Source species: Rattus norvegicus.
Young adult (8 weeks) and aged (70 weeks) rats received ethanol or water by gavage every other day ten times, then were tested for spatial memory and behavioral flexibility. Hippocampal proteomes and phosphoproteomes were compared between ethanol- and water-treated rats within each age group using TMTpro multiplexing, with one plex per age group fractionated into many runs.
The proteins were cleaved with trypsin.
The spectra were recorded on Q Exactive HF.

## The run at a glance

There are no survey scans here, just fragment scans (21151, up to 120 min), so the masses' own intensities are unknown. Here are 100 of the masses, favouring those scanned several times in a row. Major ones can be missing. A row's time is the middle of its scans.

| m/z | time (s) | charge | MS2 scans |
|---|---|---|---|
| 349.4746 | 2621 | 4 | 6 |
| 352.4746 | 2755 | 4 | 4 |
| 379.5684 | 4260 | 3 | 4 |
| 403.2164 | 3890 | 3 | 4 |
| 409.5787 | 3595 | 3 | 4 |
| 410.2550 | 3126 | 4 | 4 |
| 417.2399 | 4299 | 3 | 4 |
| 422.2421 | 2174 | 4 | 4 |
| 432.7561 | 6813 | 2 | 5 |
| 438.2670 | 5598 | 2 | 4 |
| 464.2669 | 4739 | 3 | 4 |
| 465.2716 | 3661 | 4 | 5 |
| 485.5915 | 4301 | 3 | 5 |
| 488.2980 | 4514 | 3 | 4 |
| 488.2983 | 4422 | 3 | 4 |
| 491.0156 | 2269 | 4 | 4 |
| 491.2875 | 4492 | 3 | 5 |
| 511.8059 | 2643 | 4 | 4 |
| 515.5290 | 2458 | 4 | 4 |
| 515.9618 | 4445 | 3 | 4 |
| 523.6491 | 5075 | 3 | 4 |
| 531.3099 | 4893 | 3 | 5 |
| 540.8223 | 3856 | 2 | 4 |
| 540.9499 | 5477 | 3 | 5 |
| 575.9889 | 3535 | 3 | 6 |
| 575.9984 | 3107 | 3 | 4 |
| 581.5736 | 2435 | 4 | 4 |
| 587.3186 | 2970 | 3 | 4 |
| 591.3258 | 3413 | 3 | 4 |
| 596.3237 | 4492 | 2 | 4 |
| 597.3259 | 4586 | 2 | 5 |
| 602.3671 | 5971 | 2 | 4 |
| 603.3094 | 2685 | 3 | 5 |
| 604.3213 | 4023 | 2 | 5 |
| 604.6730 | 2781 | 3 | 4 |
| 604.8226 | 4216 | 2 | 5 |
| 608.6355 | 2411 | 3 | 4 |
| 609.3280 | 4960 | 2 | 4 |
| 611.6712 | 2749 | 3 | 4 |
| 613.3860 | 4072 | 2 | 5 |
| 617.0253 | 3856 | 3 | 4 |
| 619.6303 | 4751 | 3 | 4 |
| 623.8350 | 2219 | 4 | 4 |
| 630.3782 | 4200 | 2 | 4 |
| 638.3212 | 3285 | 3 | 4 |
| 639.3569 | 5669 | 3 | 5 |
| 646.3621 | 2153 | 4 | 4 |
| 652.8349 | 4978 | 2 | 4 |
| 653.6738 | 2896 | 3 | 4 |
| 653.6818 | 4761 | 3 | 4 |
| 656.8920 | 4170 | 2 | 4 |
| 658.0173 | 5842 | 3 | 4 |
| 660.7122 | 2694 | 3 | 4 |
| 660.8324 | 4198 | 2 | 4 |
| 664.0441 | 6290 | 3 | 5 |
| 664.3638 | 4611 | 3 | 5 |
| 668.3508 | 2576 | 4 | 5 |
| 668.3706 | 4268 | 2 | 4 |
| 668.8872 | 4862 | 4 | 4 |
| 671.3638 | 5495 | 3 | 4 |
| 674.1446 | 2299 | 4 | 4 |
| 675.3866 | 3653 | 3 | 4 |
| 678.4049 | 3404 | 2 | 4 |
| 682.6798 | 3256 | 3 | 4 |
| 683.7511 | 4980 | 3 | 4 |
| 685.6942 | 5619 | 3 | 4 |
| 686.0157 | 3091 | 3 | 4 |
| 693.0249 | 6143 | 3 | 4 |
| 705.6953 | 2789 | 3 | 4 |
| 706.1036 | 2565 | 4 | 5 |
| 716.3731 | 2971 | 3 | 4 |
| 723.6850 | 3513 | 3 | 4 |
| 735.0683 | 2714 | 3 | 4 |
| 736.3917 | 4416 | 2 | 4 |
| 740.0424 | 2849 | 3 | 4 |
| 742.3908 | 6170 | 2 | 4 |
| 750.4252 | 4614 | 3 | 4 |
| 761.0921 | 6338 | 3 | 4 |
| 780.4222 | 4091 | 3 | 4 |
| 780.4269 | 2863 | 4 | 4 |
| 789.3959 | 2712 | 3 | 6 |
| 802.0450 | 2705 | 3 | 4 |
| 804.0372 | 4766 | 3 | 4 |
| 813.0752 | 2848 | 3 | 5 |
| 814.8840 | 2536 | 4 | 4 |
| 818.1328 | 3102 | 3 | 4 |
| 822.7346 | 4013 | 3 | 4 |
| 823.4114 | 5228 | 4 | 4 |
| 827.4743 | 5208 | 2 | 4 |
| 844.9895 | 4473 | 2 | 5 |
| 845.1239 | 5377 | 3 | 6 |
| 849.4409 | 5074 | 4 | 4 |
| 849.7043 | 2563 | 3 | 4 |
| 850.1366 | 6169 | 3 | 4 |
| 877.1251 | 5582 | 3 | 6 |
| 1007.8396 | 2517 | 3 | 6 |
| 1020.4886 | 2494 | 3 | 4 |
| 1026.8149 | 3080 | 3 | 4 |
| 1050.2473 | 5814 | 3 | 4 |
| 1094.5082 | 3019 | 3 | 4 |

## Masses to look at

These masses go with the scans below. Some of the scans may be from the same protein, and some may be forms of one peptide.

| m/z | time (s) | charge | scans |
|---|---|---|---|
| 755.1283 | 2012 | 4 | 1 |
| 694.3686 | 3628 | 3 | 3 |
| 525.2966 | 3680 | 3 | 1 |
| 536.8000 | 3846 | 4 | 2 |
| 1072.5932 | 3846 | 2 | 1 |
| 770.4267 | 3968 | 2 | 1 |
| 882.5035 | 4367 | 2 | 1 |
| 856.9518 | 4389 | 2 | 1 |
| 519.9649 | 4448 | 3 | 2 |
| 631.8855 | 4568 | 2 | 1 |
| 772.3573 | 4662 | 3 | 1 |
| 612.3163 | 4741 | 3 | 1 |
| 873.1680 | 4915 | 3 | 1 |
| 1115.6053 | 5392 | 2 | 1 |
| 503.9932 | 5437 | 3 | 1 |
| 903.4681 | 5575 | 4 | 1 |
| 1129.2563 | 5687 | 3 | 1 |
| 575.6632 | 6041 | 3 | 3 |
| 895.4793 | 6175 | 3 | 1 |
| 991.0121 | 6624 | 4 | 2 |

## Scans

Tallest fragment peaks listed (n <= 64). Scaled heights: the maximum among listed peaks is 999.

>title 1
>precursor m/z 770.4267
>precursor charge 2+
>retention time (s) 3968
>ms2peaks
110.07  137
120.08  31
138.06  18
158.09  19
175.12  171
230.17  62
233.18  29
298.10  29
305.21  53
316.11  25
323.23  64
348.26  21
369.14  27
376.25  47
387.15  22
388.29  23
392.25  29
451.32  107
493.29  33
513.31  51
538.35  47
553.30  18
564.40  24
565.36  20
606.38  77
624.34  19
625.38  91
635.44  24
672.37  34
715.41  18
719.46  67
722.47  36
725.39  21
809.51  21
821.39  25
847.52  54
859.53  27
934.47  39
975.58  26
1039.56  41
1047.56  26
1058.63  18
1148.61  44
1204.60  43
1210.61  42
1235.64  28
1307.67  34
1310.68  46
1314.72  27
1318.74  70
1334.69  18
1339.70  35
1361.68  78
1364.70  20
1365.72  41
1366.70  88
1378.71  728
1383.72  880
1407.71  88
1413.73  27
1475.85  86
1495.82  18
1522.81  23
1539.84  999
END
Shortlist:
1. [TMTpro]-STILQQQFN[Deamidated]R (prob. 85%)
Source protein: Talin 2 (Tln2, D3ZA84)
Identified fragments: 120.08 [immonium F]; 158.09 [y1-NH3]; 175.12 [y1]; 305.21 [whole tag]; 392.25 [b1]; 493.29 [b2]; 606.38 [b3]; 719.46 [b4]; 821.39 [y6]; 847.52 [b5]; 934.47 [y7]; 975.58 [b6]; 1047.56 [y8]; 1148.61 [y9]; 1539.84 [prec]

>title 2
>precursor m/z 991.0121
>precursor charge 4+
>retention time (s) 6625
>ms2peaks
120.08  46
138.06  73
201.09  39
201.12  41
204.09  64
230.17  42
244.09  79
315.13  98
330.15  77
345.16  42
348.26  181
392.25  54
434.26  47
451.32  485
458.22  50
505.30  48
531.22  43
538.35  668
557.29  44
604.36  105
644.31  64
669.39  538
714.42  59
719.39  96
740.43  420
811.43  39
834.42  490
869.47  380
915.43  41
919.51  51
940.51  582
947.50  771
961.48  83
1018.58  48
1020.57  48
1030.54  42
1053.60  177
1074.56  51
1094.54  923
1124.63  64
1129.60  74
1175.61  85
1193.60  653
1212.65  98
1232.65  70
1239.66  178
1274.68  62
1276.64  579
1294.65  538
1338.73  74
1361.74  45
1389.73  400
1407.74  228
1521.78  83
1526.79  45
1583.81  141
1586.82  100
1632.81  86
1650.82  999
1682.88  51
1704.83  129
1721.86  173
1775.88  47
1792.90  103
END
Shortlist:
1. [TMTpro]-EAVDDIM[Oxidation]VTLNEAASEVGLVGGMVDAIAEAMSK[TMTpro] at M+1 (prob. 99%)
Source protein: Talin 2 (Tln2, D3ZA84)
Identified fragments: 201.09 [EA internal]; 201.12 [VT internal]; 244.09 [NE internal]; 315.13 [NEA internal]; 345.16 [VGGM internal]; 434.26 [b1]; 451.32 [y1]; 458.22 [TLNE internal]; 505.30 [b2]; 538.35 [y2]; 604.36 [b3]; 669.39 [y3]; 719.39 [b4]; 740.43 [y4]; 834.42 [b5]; 869.47 [y5]; 919.51 [a6]; 940.51 [y6]; 947.50 [b6]; 1030.54 [b7-CH4SO]; 1053.60 [y7]; 1094.54 [b7]; 1124.63 [y8]; 1129.60 [b8-CH4SO]; 1193.60 [b8]; 1239.66 [y9]; 1276.64 [b9-H2O]; 1294.65 [b9]; 1338.73 [y10]; 1389.73 [b10-H2O]; 1407.74 [b10]; 1521.78 [b11]; 1526.79 [y12]; 1583.81 [y13]; 1586.82 [b12-CH4SO]; 1632.81 [b12-H2O]; 1650.82 [b12]; 1682.88 [y14]; 1704.83 [b13-NH3]; 1721.86 [b13]; 1775.88 [b14-NH3]; 1792.90 [b14]

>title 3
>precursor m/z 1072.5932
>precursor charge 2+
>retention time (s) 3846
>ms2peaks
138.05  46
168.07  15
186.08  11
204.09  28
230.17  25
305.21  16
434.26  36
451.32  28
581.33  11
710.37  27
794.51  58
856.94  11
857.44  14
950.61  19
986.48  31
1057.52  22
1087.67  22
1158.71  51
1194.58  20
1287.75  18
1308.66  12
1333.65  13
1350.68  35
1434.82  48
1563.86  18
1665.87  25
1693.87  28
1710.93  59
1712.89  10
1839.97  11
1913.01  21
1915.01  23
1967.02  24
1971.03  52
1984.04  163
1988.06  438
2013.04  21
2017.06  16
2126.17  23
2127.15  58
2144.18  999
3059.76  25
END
Shortlist:
1. [TMTpro]-EFEFEAHRPFVK[TMTpro] (prob. 99%)
Source protein: Sodium channel regulatory subunit beta-3 (Scn3b, Q9JK00)
Identified fragments: 305.21 [whole tag]; 434.26 [b1]; 451.32 [y1]; 581.33 [b2]; 710.37 [b3]; 794.51 [y4]; 857.44 [b4]; 950.61 [y5]; 986.48 [b5]; 1057.52 [b6]; 1087.67 [y6]; 1158.71 [y7]; 1194.58 [b7]; 1287.75 [y8]; 1333.65 [b8-NH3]; 1350.68 [b8]; 1434.82 [y9]; 1563.86 [y10]; 1665.87 [a11]; 1693.87 [b11]; 1710.93 [y11]; 2144.18 [prec]

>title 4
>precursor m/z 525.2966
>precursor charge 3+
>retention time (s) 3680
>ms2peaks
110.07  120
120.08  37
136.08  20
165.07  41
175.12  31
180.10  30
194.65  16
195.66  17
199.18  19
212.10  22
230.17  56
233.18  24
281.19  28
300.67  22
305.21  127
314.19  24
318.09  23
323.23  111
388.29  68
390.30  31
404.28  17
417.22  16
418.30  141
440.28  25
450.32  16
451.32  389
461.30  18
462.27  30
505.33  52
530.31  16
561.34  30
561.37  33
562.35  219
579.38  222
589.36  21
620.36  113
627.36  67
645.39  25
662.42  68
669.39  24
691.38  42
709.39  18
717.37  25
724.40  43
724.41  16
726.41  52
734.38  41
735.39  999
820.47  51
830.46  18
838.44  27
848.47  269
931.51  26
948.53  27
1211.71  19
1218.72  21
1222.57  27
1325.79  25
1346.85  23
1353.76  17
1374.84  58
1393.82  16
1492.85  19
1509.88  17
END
Shortlist:
1. [TMTpro]-ISDDLM[Oxidation]QK[TMTpro] (prob. 99%)
Source protein: 26S proteasome non-ATPase regulatory subunit 3 (Psmd3, A6HIT6)
Identified fragments: 305.21 [whole tag]; 318.09 [SDD internal]; 390.30 [a1]; 418.30 [b1]; 451.32 [y1]; 505.33 [b2]; 561.37 [y2-H2O]; 562.35 [y2-NH3]; 579.38 [y2]; 620.36 [b3]; 662.42 [y3-CH4SO]; 709.39 [y3-NH3]; 717.37 [b4-H2O]; 726.41 [y3]; 735.39 [b4]; 820.47 [a5]; 830.46 [b5-H2O]; 848.47 [b5]; 931.51 [b6-CH4SO]

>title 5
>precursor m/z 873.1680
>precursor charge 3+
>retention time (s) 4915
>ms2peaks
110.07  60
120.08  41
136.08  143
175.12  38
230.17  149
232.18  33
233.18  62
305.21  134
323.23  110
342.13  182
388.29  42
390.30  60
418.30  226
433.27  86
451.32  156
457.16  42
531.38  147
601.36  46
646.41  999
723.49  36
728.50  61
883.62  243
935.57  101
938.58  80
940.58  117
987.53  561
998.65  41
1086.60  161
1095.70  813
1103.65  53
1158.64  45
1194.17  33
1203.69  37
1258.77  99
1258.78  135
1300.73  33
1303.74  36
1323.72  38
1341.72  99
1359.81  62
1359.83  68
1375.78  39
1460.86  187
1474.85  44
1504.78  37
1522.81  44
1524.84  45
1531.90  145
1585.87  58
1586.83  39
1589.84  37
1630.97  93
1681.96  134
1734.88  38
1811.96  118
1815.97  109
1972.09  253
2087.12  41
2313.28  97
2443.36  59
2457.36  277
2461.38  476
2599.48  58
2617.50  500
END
Shortlist:
1. [TMTpro]-LLDPEDVATTYPDK[TMTpro]K[TMTpro] (prob. 99%)
Source protein: Dystrophin (Dmd, P11530)
Identified fragments: 136.08 [immonium Y]; 305.21 [whole tag]; 342.13 [DPE internal]; 390.30 [a1]; 418.30 [b1]; 451.32 [y1]; 457.16 [DPED internal]; 531.38 [b2]; 646.41 [b3]; 883.62 [y2]; 987.53 [b6]; 998.65 [y3]; 1086.60 [b7]; 1095.70 [y4]; 1258.77 [y5]; 1341.72 [b10-H2O]; 1359.81 [y6]; 1460.86 [y7]; 1504.78 [b11-H2O]; 1522.81 [b11]; 1531.90 [y8]; 1630.97 [y9]; 1734.88 [b13]; 1972.09 [y12]; 2087.12 [y13]; 2617.50 [prec]

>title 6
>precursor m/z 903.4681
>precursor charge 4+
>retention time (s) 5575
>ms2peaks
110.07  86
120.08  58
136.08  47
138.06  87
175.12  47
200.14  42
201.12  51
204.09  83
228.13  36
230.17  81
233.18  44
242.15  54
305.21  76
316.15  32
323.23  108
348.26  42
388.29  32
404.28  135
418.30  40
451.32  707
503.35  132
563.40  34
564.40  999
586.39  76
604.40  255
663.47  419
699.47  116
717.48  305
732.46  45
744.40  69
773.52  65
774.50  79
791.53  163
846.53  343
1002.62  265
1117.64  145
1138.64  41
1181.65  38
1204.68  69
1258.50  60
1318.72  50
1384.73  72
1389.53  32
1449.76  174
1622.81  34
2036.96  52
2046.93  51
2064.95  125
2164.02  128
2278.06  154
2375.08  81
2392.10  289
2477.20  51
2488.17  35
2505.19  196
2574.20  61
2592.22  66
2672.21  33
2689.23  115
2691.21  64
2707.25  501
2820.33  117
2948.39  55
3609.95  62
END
Shortlist:
1. [TMTpro]-VVTIEGVDSNMC[Carbamidomethyl]C[Carbamidomethyl]GTHVNNLSDLQVIK[TMTpro] (prob. 99%)
Source protein: Alanyl-tRNA editing protein Aarsd1 (Aarsd1, Q5XI97)
Identified fragments: 110.07 [immonium H]; 200.14 [NL-CO internal]; 201.12 [VT internal]; 228.13 [NL internal]; 242.15 [LQ internal]; 305.21 [whole tag]; 316.15 [LSD internal]; 404.28 [b1]; 451.32 [y1]; 503.35 [b2]; 564.40 [y2]; 586.39 [b3-H2O]; 604.40 [b3]; 663.47 [y3]; 699.47 [b4-H2O]; 717.48 [b4]; 773.52 [y4-H2O]; 774.50 [y4-NH3]; 791.53 [y4]; 846.53 [b5]; 1002.62 [b7]; 1117.64 [b8]; 1204.68 [b9]; 1318.72 [b10]; 1449.76 [b11]; 2036.96 [a16]; 2046.93 [b16-H2O]; 2064.95 [b16]; 2164.02 [b17]; 2278.06 [b18]; 2375.08 [b19-NH3]; 2392.10 [b19]; 2477.20 [y19-NH3]; 2488.17 [b20-NH3]; 2505.19 [b20]; 2574.20 [b21-H2O]; 2592.22 [b21]; 2689.23 [b22-H2O]; 2707.25 [b22]; 2820.33 [b23]; 2948.39 [b24]

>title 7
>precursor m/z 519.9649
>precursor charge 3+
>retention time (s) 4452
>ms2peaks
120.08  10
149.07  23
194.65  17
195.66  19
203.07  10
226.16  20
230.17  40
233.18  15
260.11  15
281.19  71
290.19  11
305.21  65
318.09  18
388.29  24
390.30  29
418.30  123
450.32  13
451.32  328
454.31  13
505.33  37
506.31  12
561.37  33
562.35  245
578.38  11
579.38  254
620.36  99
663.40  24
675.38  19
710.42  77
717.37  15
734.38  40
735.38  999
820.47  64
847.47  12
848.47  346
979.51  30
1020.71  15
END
Compared with scan 4, the neutral mass is about 16.00 Da lighter. Shared peaks include that scan's b1, b2, b3, b4, b5, y1 and y2. Shifted by that mass: that scan's y3 to 710.42.
Shortlist:
1. [TMTpro]-ISDDLMQK[TMTpro] (prob. 99%)
Source protein: 26S proteasome non-ATPase regulatory subunit 3 (Psmd3, A6HIT6)
Identified fragments: 203.07 [SD internal]; 226.16 [y1^2]; 260.11 [MQ internal]; 290.19 [y2^2]; 305.21 [whole tag]; 318.09 [SDD internal]; 390.30 [a1]; 418.30 [b1]; 451.32 [y1]; 505.33 [b2]; 561.37 [y2-H2O]; 562.35 [y2-NH3]; 579.38 [y2]; 620.36 [b3]; 710.42 [y3]; 717.37 [b4-H2O]; 735.38 [b4]; 820.47 [a5]; 848.47 [b5]; 979.51 [b6]

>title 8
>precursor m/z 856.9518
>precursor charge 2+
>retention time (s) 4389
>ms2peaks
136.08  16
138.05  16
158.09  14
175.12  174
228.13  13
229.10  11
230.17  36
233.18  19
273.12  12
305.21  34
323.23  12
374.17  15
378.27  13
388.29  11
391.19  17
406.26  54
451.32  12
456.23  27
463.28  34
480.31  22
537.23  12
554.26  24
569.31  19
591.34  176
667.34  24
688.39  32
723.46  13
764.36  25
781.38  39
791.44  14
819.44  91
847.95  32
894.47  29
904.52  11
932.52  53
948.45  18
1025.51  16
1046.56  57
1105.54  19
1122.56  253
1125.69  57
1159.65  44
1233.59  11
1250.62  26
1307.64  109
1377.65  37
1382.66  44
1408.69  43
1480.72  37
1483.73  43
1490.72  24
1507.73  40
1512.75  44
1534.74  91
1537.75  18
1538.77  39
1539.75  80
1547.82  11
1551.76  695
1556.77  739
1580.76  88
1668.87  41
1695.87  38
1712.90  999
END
Shortlist:
1. [TMTpro]-TGQPMINLYTDR (prob. 99%)
Source protein: RNA-binding protein FUS (Fus, F7FDP3)
Identified fragments: 136.08 [immonium Y]; 158.09 [y1-NH3]; 175.12 [y1]; 273.12 [y2-NH3]; 305.21 [whole tag]; 374.17 [y3-NH3]; 378.27 [a1]; 391.19 [y3]; 406.26 [b1]; 456.23 [PMIN internal]; 463.28 [b2]; 537.23 [y4-NH3]; 554.26 [y4]; 569.31 [PMINL internal]; 591.34 [b3]; 667.34 [y5]; 688.39 [b4]; 764.36 [y6-NH3]; 781.38 [y6]; 791.44 [a5]; 819.44 [b5]; 847.95 [prec-H2O^2]; 894.47 [y7]; 904.52 [a6]; 932.52 [b6]; 1025.51 [y8]; 1046.56 [b7]; 1105.54 [y9-NH3]; 1122.56 [y9]; 1159.65 [b8]; 1233.59 [y10-NH3]; 1250.62 [y10]; 1307.64 [y11]; 1712.90 [prec]

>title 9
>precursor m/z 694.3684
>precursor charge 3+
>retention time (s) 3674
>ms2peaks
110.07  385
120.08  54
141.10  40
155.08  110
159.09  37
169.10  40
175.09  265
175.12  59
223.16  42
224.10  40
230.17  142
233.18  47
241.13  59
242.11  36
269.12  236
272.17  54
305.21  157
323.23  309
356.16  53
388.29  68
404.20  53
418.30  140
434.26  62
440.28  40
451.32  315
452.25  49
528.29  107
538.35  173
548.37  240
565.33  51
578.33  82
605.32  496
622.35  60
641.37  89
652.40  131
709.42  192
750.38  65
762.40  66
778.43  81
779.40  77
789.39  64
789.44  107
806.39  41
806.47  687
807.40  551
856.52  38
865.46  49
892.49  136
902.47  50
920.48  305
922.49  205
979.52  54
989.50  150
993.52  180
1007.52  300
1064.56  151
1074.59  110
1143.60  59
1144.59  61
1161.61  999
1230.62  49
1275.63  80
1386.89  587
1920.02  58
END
Shortlist:
1. [TMTpro]-IC[Carbamidomethyl]N[Deamidated]GGISPGNPGNSK[TMTpro] (prob. 98%)
Source protein: Inactive tyrosine-protein kinase PEAK1 (Peak1, D4A563)
Identified fragments: 155.08 [PG internal]; 224.10 [SPG-H2O internal]; 242.11 [SPG internal]; 269.12 [PGN internal]; 305.21 [whole tag]; 356.16 [SPGN internal]; 418.30 [b1]; 451.32 [y1]; 452.25 [y6-NH3^2]; 538.35 [y2]; 578.33 [b2]; 652.40 [y3]; 709.42 [y4]; 750.38 [b4]; 789.39 [b5-H2O]; 789.44 [y5-NH3]; 806.47 [y5]; 807.40 [b5]; 892.49 [a6]; 902.47 [b6-H2O]; 920.48 [b6]; 979.52 [a7]; 989.50 [b7-H2O]; 1007.52 [b7]; 1074.59 [y8]; 1144.59 [y9-NH3]; 1161.61 [y9]; 1275.63 [b10]

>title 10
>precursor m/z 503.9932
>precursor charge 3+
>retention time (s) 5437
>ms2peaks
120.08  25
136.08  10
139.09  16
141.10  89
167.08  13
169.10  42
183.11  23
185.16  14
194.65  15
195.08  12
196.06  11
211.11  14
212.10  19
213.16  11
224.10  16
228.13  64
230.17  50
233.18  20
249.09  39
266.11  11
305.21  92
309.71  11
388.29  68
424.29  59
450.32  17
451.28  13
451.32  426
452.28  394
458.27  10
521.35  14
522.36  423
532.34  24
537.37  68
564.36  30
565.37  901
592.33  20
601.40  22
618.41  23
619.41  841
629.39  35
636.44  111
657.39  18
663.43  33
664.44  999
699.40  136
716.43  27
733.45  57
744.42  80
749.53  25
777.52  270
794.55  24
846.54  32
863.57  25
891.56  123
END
Shortlist:
1. [TMTpro]-FLVLNPAK[TMTpro] (prob. 99%)
Source protein: non-specific serine/threonine protein kinase (Mark4, A0A8I6A623)
Identified fragments: 120.08 [immonium F]; 141.10 [PA-CO internal]; 169.10 [PA internal]; 185.16 [LV-CO internal]; 212.10 [NP internal]; 213.16 [LV internal]; 228.13 [LN internal]; 305.21 [whole tag]; 424.29 [a1]; 451.32 [y1]; 452.28 [b1]; 522.36 [y2]; 537.37 [a2]; 565.37 [b2]; 601.40 [y3-H2O]; 619.41 [y3]; 636.44 [a3]; 664.44 [b3]; 716.43 [y4-NH3]; 733.45 [y4]; 749.53 [a4]; 777.52 [b4]; 846.54 [y5]; 863.57 [a5]; 891.56 [b5]

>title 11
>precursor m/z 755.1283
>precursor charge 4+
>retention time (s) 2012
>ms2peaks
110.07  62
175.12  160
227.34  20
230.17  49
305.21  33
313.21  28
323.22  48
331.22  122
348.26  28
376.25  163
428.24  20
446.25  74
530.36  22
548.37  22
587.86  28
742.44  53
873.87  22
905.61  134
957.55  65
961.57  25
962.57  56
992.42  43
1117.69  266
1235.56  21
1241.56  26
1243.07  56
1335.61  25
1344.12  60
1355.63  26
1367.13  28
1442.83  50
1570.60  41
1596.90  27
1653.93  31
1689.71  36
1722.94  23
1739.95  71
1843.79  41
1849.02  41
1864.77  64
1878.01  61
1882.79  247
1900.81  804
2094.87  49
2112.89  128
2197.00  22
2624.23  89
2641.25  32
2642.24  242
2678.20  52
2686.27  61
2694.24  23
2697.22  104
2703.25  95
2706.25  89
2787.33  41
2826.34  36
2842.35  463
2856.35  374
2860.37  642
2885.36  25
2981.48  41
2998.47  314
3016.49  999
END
Shortlist:
1. [TMTpro]-APK[TMTpro]PDGPGGGPGGSHMGGNYGDDRR (prob. 99%)
Source protein: RNA-binding protein FUS (Fus, F7FDP3)
Identified fragments: 110.07 [immonium H]; 175.12 [y1]; 305.21 [whole tag]; 313.21 [y2-H2O]; 331.22 [y2]; 348.26 [a1]; 376.25 [b1]; 428.24 [y3-H2O]; 446.25 [y3]; 530.36 [PK[TMTpro] internal]; 587.86 [b6^2]; 742.44 [PK[TMTpro]PD internal]; 873.87 [y18^2]; 905.61 [b3]; 992.42 [y9-NH3]; 1117.69 [b5]; 1442.83 [b10]; 1596.90 [b12]; 1653.93 [b13]; 1689.71 [y17]; 1722.94 [b14-H2O]; 1843.79 [y19]; 1878.01 [b15]; 1882.79 [y20-H2O]; 1900.81 [y20]; 2094.87 [y22-H2O]; 2112.89 [y22]; 2624.23 [y24-H2O]; 2642.24 [y24]; 2826.34 [b24-NH3]

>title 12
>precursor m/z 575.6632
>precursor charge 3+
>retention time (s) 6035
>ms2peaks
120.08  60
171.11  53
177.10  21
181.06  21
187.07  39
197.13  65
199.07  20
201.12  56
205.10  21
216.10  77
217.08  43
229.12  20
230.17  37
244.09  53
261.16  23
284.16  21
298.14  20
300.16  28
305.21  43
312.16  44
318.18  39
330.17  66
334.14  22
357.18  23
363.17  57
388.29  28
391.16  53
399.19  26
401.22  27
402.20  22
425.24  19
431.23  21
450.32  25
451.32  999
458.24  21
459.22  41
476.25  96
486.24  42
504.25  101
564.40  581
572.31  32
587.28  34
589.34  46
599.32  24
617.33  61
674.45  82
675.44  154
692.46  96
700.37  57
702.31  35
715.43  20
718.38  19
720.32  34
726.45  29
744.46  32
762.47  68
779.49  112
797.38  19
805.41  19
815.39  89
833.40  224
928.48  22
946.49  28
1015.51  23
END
Shortlist:
1. IGEGFLTDLSQLK[TMTpro] (prob. 99%)
Source protein: Glycogen phosphorylase, brain form (Pygb, P53534)
Identified fragments: 120.08 [immonium F]; 171.11 [b2]; 177.10 [GF-CO internal]; 187.07 [GE internal]; 199.07 [TD-H2O internal]; 201.12 [LS internal]; 205.10 [GF internal]; 216.10 [SQ internal]; 217.08 [TD internal]; 229.12 [DL internal]; 244.09 [GEG internal]; 261.16 [FL internal]; 300.16 [b3]; 305.21 [whole tag]; 312.16 [LTD-H2O internal]; 318.18 [GFL internal]; 330.17 [LTD internal]; 334.14 [EGF internal]; 357.18 [b4]; 391.16 [GEGF internal]; 451.32 [y1]; 476.25 [a5]; 486.24 [b5-H2O]; 504.25 [b5]; 564.40 [y2]; 589.34 [a6]; 599.32 [b6-H2O]; 617.33 [b6]; 674.45 [y3-H2O]; 675.44 [y3-NH3]; 692.46 [y3]; 700.37 [b7-H2O]; 718.38 [b7]; 762.47 [y4-NH3]; 779.49 [y4]; 805.41 [a8]; 815.39 [b8-H2O]; 833.40 [b8]; 928.48 [b9-H2O]; 946.49 [b9]; 1015.51 [b10-H2O]

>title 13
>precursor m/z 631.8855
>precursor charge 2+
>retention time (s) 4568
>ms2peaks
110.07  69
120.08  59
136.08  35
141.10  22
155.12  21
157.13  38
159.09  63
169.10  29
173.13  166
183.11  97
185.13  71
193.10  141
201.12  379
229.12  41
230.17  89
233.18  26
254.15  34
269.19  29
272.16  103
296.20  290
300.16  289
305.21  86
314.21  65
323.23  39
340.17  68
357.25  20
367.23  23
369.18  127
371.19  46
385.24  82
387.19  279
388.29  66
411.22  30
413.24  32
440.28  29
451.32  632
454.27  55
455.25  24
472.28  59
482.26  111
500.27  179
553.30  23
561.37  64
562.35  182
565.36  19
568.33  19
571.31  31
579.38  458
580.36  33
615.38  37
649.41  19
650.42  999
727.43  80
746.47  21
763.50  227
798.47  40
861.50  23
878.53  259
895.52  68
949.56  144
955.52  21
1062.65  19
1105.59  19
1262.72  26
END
Shortlist:
1. ISLADIAQK[TMTpro] (prob. 99%)
Source protein: 26S proteasome non-ATPase regulatory subunit 3 (Psmd3, A6HIT6)
Identified fragments: 157.13 [LA-CO internal]; 173.13 [a2]; 183.11 [b2-H2O]; 185.13 [LA internal]; 201.12 [b2]; 229.12 [DI internal]; 254.15 [SLA-H2O internal]; 272.16 [SLA internal]; 296.20 [b3-H2O]; 300.16 [LAD internal]; 305.21 [whole tag]; 314.21 [b3]; 357.25 [a4]; 367.23 [b4-H2O]; 371.19 [ADIA internal]; 385.24 [b4]; 387.19 [SLAD internal]; 413.24 [LADI internal]; 451.32 [y1]; 472.28 [a5]; 482.26 [b5-H2O]; 500.27 [b5]; 561.37 [y2-H2O]; 562.35 [y2-NH3]; 579.38 [y2]; 650.42 [y3]; 746.47 [y4-NH3]; 763.50 [y4]; 861.50 [y5-NH3]; 878.53 [y5]; 949.56 [y6]; 1062.65 [y7]

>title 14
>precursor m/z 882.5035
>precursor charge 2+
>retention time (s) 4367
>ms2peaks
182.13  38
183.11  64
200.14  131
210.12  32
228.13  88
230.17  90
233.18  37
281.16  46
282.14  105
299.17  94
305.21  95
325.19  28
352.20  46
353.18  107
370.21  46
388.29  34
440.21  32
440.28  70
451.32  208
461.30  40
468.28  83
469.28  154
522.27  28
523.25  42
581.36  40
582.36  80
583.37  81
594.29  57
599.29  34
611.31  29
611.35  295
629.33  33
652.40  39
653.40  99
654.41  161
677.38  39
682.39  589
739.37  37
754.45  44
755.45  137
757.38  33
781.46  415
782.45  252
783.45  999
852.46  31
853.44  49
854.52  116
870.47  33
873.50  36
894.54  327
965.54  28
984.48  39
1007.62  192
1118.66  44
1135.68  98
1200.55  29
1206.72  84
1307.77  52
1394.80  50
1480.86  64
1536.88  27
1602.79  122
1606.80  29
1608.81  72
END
Shortlist:
1. QVAASTAQLLVAC[Carbamidomethyl]K[TMTpro] (prob. 99%)
Source protein: Talin 2 (Tln2, D3ZA84)
Identified fragments: 200.14 [a2]; 210.12 [b2-H2O]; 228.13 [b2]; 281.16 [b3-H2O]; 282.14 [b3-NH3]; 299.17 [b3]; 305.21 [whole tag]; 352.20 [b4-H2O]; 353.18 [b4-NH3]; 370.21 [b4]; 440.21 [b5-NH3]; 451.32 [y1]; 611.31 [b7-H2O]; 611.35 [y2]; 629.33 [b7]; 682.39 [y3]; 739.37 [b8-H2O]; 757.38 [b8]; 781.46 [y4]; 852.46 [b9-H2O]; 853.44 [b9-NH3]; 870.47 [b9]; 873.50 [prec-H2O^2]; 894.54 [y5]; 965.54 [b10-H2O]; 1007.62 [y6]; 1118.66 [y7-NH3]; 1135.68 [y7]; 1206.72 [y8]; 1307.77 [y9]; 1394.80 [y10]; 1536.88 [y12]

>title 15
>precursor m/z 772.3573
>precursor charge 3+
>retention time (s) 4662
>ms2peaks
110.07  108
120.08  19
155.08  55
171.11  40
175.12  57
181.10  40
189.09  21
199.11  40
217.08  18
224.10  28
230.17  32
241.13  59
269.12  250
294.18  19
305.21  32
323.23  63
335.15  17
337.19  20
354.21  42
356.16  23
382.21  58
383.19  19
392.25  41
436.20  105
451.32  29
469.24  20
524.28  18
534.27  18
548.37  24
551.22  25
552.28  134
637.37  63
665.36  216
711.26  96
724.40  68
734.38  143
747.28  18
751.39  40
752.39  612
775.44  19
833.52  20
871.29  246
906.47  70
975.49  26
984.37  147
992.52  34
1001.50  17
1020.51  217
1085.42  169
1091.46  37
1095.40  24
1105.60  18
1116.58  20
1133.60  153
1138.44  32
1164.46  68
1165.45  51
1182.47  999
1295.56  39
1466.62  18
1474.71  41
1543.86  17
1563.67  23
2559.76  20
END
Shortlist:
1. [TMTpro]-SC[Carbamidomethyl]LSPGNLPTLC[Carbamidomethyl]C[Carbamidomethyl]DTC[Carbamidomethyl]R (prob. 99%)
Source protein: Spermatogenesis associated 2-like (Spata2L, A0ABK0M6R4)
Identified fragments: 155.08 [PG internal]; 171.11 [PT-CO internal]; 175.12 [y1]; 181.10 [PT-H2O internal]; 189.09 [DT-CO internal]; 199.11 [PT internal]; 217.08 [DT internal]; 269.12 [PGN internal]; 305.21 [whole tag]; 335.15 [y2]; 356.16 [SPGN internal]; 382.21 [PGNL internal]; 392.25 [b1]; 436.20 [y3]; 524.28 [a2]; 534.27 [b2-H2O]; 551.22 [y4]; 552.28 [b2]; 637.37 [a3]; 665.36 [b3]; 711.26 [y5]; 724.40 [a4]; 734.38 [b4-H2O]; 747.28 [PTLC[Carbamidomethyl]C[Carbamidomethyl]D internal]; 752.39 [b4]; 871.29 [y6]; 906.47 [b6]; 984.37 [y7]; 992.52 [a7]; 1020.51 [b7]; 1085.42 [y8]; 1105.60 [a8]; 1116.58 [b8-NH3]; 1133.60 [b8]; 1164.46 [y9-H2O]; 1165.45 [y9-NH3]; 1182.47 [y9]; 1295.56 [y10]; 1466.62 [y12]; 1563.67 [y13]

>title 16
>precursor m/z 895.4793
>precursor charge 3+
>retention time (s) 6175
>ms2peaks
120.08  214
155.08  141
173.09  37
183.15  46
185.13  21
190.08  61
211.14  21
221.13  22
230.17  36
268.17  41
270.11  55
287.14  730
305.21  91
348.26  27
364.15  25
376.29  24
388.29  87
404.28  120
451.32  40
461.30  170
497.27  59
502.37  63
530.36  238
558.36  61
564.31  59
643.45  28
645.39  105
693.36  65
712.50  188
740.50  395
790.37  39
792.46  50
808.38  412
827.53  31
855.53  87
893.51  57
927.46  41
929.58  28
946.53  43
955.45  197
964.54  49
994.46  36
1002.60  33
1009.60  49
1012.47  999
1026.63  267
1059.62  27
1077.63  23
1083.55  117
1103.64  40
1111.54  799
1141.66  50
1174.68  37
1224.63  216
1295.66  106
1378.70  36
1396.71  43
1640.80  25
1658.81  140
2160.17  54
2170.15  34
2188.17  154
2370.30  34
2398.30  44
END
Shortlist:
1. [TMTpro]-VC[Carbamidomethyl]EDFGVIATFDPK[TMTpro]PIPGN (prob. 99%)
Source protein: Glutamine synthetase (Glul, P09606)
Identified fragments: 120.08 [immonium F]; 155.08 [PG internal]; 173.09 [AT internal]; 183.15 [PI-CO internal]; 185.13 [IA internal]; 190.08 [y2]; 211.14 [PI internal]; 268.17 [IPG internal]; 270.11 [y3-NH3]; 287.14 [y3]; 305.21 [whole tag]; 364.15 [TFD internal]; 376.29 [a1]; 404.28 [b1]; 497.27 [y5]; 502.37 [PK[TMTpro]-CO internal]; 530.36 [PK[TMTpro] internal]; 564.31 [b2]; 643.45 [K[TMTpro]PI internal]; 645.39 [DPK[TMTpro] internal]; 693.36 [b3]; 740.50 [PK[TMTpro]PI internal]; 790.37 [b4-H2O]; 792.46 [FDPK[TMTpro] internal]; 808.38 [b4]; 927.46 [a5]; 929.58 [y6]; 955.45 [b5]; 994.46 [b6-H2O]; 1009.60 [y7-NH3]; 1012.47 [b6]; 1026.63 [y7]; 1083.55 [a7]; 1111.54 [b7]; 1141.66 [y8]; 1224.63 [b8]; 1295.66 [b9]; 1378.70 [b10-H2O]; 1396.71 [b10]; 1640.80 [b12-H2O]; 1658.81 [b12]; 2160.17 [a14]; 2170.15 [b14-H2O]; 2188.17 [b14]; 2370.30 [a16]; 2398.30 [b16]

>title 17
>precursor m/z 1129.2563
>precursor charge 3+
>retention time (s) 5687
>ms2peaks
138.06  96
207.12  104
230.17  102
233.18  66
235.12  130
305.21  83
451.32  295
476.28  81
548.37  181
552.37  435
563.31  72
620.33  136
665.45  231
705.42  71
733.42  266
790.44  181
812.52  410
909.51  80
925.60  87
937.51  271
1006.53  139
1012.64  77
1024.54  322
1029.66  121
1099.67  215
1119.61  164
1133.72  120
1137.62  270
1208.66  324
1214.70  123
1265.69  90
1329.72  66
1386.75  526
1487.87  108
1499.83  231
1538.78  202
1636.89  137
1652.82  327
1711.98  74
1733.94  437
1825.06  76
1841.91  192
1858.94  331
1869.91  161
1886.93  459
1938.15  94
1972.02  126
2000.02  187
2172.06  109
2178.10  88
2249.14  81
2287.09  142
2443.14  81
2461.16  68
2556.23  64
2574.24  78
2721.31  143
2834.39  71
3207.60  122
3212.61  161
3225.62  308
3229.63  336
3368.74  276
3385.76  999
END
Shortlist:
1. [TMTpro]-GNSGLGFSIAGGTDNPHIGDDSSIFITK[TMTpro] (prob. 99%)
Source protein: Disks large homolog 1 (Dlg1, Q62696)
Identified fragments: 207.12 [PH-CO internal]; 235.12 [PH internal]; 305.21 [whole tag]; 451.32 [y1]; 476.28 [b2]; 552.37 [y2]; 563.31 [b3]; 620.33 [b4]; 665.45 [y3]; 705.42 [a5]; 733.42 [b5]; 790.44 [b6]; 812.52 [y4]; 909.51 [a7]; 925.60 [y5]; 937.51 [b7]; 1006.53 [b8-H2O]; 1012.64 [y6]; 1024.54 [b8]; 1099.67 [y7]; 1119.61 [b9-H2O]; 1137.62 [b9]; 1208.66 [b10]; 1214.70 [y8]; 1265.69 [b11]; 1329.72 [y9]; 1386.75 [y10]; 1499.83 [y11]; 1538.78 [b14]; 1636.89 [y12]; 1652.82 [b15]; 1733.94 [y13]; 1858.94 [a17]; 1869.91 [b17-NH3]; 1886.93 [b17]; 1972.02 [a18]; 2000.02 [b18]; 2172.06 [b20]; 2178.10 [y18]; 2249.14 [y19]; 2287.09 [b21]; 2443.14 [b23-H2O]; 2461.16 [b23]; 2556.23 [b24-H2O]; 2574.24 [b24]; 2721.31 [b25]; 2834.39 [b26]; 3385.76 [prec]

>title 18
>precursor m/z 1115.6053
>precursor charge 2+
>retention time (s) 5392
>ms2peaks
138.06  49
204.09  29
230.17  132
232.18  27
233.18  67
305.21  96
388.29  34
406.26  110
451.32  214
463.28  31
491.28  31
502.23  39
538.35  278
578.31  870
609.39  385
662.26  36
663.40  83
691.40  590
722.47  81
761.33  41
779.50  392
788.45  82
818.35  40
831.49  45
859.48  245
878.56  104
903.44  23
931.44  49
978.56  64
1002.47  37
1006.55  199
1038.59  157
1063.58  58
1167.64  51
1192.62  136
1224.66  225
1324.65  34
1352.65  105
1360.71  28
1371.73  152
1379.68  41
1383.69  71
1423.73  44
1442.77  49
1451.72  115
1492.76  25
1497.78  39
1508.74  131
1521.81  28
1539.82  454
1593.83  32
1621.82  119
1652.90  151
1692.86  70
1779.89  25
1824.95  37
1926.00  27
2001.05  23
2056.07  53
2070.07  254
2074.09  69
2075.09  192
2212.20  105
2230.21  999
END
Shortlist:
1. [TMTpro]-TGDLPAFGEC[Carbamidomethyl]VGIASK[TMTpro] (prob. 99%)
Source protein: Talin 2 (Tln2, D3ZA84)
Identified fragments: 305.21 [whole tag]; 406.26 [b1]; 451.32 [y1]; 463.28 [b2]; 502.23 [PAFGE internal]; 538.35 [y2]; 578.31 [b3]; 609.39 [y3]; 662.26 [PAFGEC[Carbamidomethyl] internal]; 663.40 [a4]; 691.40 [b4]; 722.47 [y4]; 779.50 [y5]; 788.45 [b5]; 831.49 [a6]; 859.48 [b6]; 878.56 [y6]; 978.56 [a7]; 1006.55 [b7]; 1038.59 [y7]; 1063.58 [b8]; 1167.64 [y8]; 1192.62 [b9]; 1224.66 [y9]; 1324.65 [a10]; 1352.65 [b10]; 1371.73 [y10]; 1423.73 [a11]; 1442.77 [y11]; 1451.72 [b11]; 1508.74 [b12]; 1521.81 [y12-H2O]; 1539.82 [y12]; 1593.83 [a13]; 1621.82 [b13]; 1652.90 [y13]; 1692.86 [b14]; 1779.89 [b15]; 1824.95 [y15]; 2230.21 [prec]

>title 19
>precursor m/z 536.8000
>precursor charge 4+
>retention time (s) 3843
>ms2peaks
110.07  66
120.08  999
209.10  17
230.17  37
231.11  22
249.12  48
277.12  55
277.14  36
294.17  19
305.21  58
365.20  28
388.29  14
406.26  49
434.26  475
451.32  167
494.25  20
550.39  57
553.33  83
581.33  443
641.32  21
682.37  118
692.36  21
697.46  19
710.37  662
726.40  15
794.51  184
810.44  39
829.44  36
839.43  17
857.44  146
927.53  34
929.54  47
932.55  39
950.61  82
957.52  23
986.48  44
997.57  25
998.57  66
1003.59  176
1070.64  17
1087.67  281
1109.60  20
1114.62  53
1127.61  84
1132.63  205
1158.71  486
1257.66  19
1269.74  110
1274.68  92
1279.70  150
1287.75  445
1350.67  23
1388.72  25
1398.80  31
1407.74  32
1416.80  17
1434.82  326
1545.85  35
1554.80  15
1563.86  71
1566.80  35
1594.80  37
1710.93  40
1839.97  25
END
Same neutral mass as scan 3, at another charge and at about the same time. The peaks in common include that scan's y4, y5, y6, y7, y8, y9, y10 and y11.
Shortlist:
1. [TMTpro]-EFEFEAHRPFVK[TMTpro] (prob. 99%)
Source protein: Sodium channel regulatory subunit beta-3 (Scn3b, Q9JK00)
Identified fragments: 110.07 [immonium H]; 120.08 [immonium F]; 209.10 [AH internal]; 249.12 [FE-CO internal]; 277.12 [FE internal]; 294.17 [HR internal]; 305.21 [whole tag]; 365.20 [AHR internal]; 406.26 [a1]; 434.26 [b1]; 451.32 [y1]; 494.25 [EAHR internal]; 550.39 [y2]; 553.33 [a2]; 581.33 [b2]; 682.37 [a3]; 692.36 [b3-H2O]; 697.46 [y3]; 710.37 [b3]; 794.51 [y4]; 829.44 [a4]; 839.43 [b4-H2O]; 857.44 [b4]; 950.61 [y5]; 986.48 [b5]; 1070.64 [y6-NH3]; 1087.67 [y6]; 1158.71 [y7]; 1269.74 [y8-H2O]; 1287.75 [y8]; 1350.67 [b8]; 1416.80 [y9-H2O]; 1434.82 [y9]; 1545.85 [y10-H2O]; 1563.86 [y10]; 1566.80 [a10]; 1594.80 [b10]; 1710.93 [y11]

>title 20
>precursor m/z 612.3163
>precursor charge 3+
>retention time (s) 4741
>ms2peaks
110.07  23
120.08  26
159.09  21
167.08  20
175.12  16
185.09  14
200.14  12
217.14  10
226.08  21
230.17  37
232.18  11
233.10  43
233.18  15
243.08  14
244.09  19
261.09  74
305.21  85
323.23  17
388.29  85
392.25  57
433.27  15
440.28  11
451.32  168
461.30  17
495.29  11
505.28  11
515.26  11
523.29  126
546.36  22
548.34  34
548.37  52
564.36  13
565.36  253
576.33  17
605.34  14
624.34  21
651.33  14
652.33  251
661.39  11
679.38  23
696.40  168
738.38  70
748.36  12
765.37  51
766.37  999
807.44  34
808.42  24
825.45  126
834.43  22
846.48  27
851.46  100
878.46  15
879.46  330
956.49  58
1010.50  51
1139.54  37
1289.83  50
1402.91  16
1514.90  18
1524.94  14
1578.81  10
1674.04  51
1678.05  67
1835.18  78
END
Shortlist:
1. [TMTpro]-SMENIMEMNK[TMTpro] (prob. 99%)
Source protein: Disks large homolog 1 (Dlg1, Q62696)
Identified fragments: 226.08 [EN-H2O internal]; 233.10 [ME-CO internal]; 243.08 [ME-H2O internal]; 244.09 [EN internal]; 261.09 [ME internal]; 305.21 [whole tag]; 392.25 [b1]; 451.32 [y1]; 495.29 [a2]; 505.28 [b2-H2O]; 523.29 [b2]; 548.34 [y2-NH3]; 565.36 [y2]; 624.34 [a3]; 652.33 [b3]; 679.38 [y3-NH3]; 696.40 [y3]; 738.38 [a4]; 748.36 [b4-H2O]; 766.37 [b4]; 807.44 [y4-H2O]; 808.42 [y4-NH3]; 825.45 [y4]; 851.46 [a5]; 879.46 [b5]; 956.49 [y5]; 1010.50 [b6]; 1139.54 [b7]

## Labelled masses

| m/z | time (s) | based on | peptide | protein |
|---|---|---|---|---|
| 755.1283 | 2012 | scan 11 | [TMTpro]-APK[TMTpro]PDGPGGGPGGSHMGGNYGDDRR | Fus |
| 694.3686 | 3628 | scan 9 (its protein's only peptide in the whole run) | [TMTpro]-IC[Carbamidomethyl]N[Deamidated]GGISPGNPGNSK[TMTpro] | Peak1 (rests on one peptide) |
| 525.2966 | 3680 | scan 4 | [TMTpro]-ISDDLM[Oxidation]QK[TMTpro] | Psmd3 |
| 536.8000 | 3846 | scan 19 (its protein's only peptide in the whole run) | [TMTpro]-EFEFEAHRPFVK[TMTpro] | Scn3b (rests on one peptide) |
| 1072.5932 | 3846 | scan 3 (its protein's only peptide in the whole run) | [TMTpro]-EFEFEAHRPFVK[TMTpro] | Scn3b (rests on one peptide) |
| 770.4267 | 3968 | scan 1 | [TMTpro]-STILQQQFN[Deamidated]R | Tln2 |
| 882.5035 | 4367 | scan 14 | QVAASTAQLLVAC[Carbamidomethyl]K[TMTpro] | Tln2 |
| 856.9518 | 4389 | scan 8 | [TMTpro]-TGQPMINLYTDR | Fus |
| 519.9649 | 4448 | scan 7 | [TMTpro]-ISDDLMQK[TMTpro] | Psmd3 |
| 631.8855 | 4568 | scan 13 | ISLADIAQK[TMTpro] | Psmd3 |
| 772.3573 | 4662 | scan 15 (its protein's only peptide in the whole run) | [TMTpro]-SC[Carbamidomethyl]LSPGNLPTLC[Carbamidomethyl]C[Carbamidomethyl]DTC[Carbamidomethyl]R | Spata2L (rests on one peptide) |
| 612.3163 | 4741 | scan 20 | [TMTpro]-SMENIMEMNK[TMTpro] | Dlg1 |
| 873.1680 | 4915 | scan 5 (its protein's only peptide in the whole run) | [TMTpro]-LLDPEDVATTYPDK[TMTpro]K[TMTpro] | Dmd (rests on one peptide) |
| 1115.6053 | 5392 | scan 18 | [TMTpro]-TGDLPAFGEC[Carbamidomethyl]VGIASK[TMTpro] | Tln2 |
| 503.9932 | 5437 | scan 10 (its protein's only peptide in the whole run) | [TMTpro]-FLVLNPAK[TMTpro] | Mark4 (rests on one peptide) |
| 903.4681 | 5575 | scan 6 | [TMTpro]-VVTIEGVDSNMC[Carbamidomethyl]C[Carbamidomethyl]GTHVNNLSDLQVIK[TMTpro] | Aarsd1 |
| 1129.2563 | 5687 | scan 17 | [TMTpro]-GNSGLGFSIAGGTDNPHIGDDSSIFITK[TMTpro] | Dlg1 |
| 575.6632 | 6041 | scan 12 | IGEGFLTDLSQLK[TMTpro] | Pygb |
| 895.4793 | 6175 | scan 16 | [TMTpro]-VC[Carbamidomethyl]EDFGVIATFDPK[TMTpro]PIPGN | Glul |
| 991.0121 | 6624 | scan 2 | [TMTpro]-EAVDDIM[Oxidation]VTLNEAASEVGLVGGMVDAIAEAMSK[TMTpro] at M+1 | Tln2 |

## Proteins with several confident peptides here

- Scans 1, 2, 14 and 18: 4 peptides of Talin 2 (Tln2, D3ZA84). These scans cover residues 434-443, 1420-1435, 1808-1840 and 2433-2446 of its 2559 residues.
- Scans 4, 7 and 13: 2 peptides of 26S proteasome non-ATPase regulatory subunit 3 (Psmd3, A6HIT6). These scans cover residues 183-190 and 413-421 of its 530 residues.
- Scans 8 and 11: 2 peptides of RNA-binding protein FUS (Fus, F7FDP3). These scans cover residues 310-321 and 442-466 of its 518 residues.
- Scans 17 and 20: 2 peptides of Disks large homolog 1 (Dlg1, Q62696). These scans cover residues 230-257 and 841-850 of its 911 residues.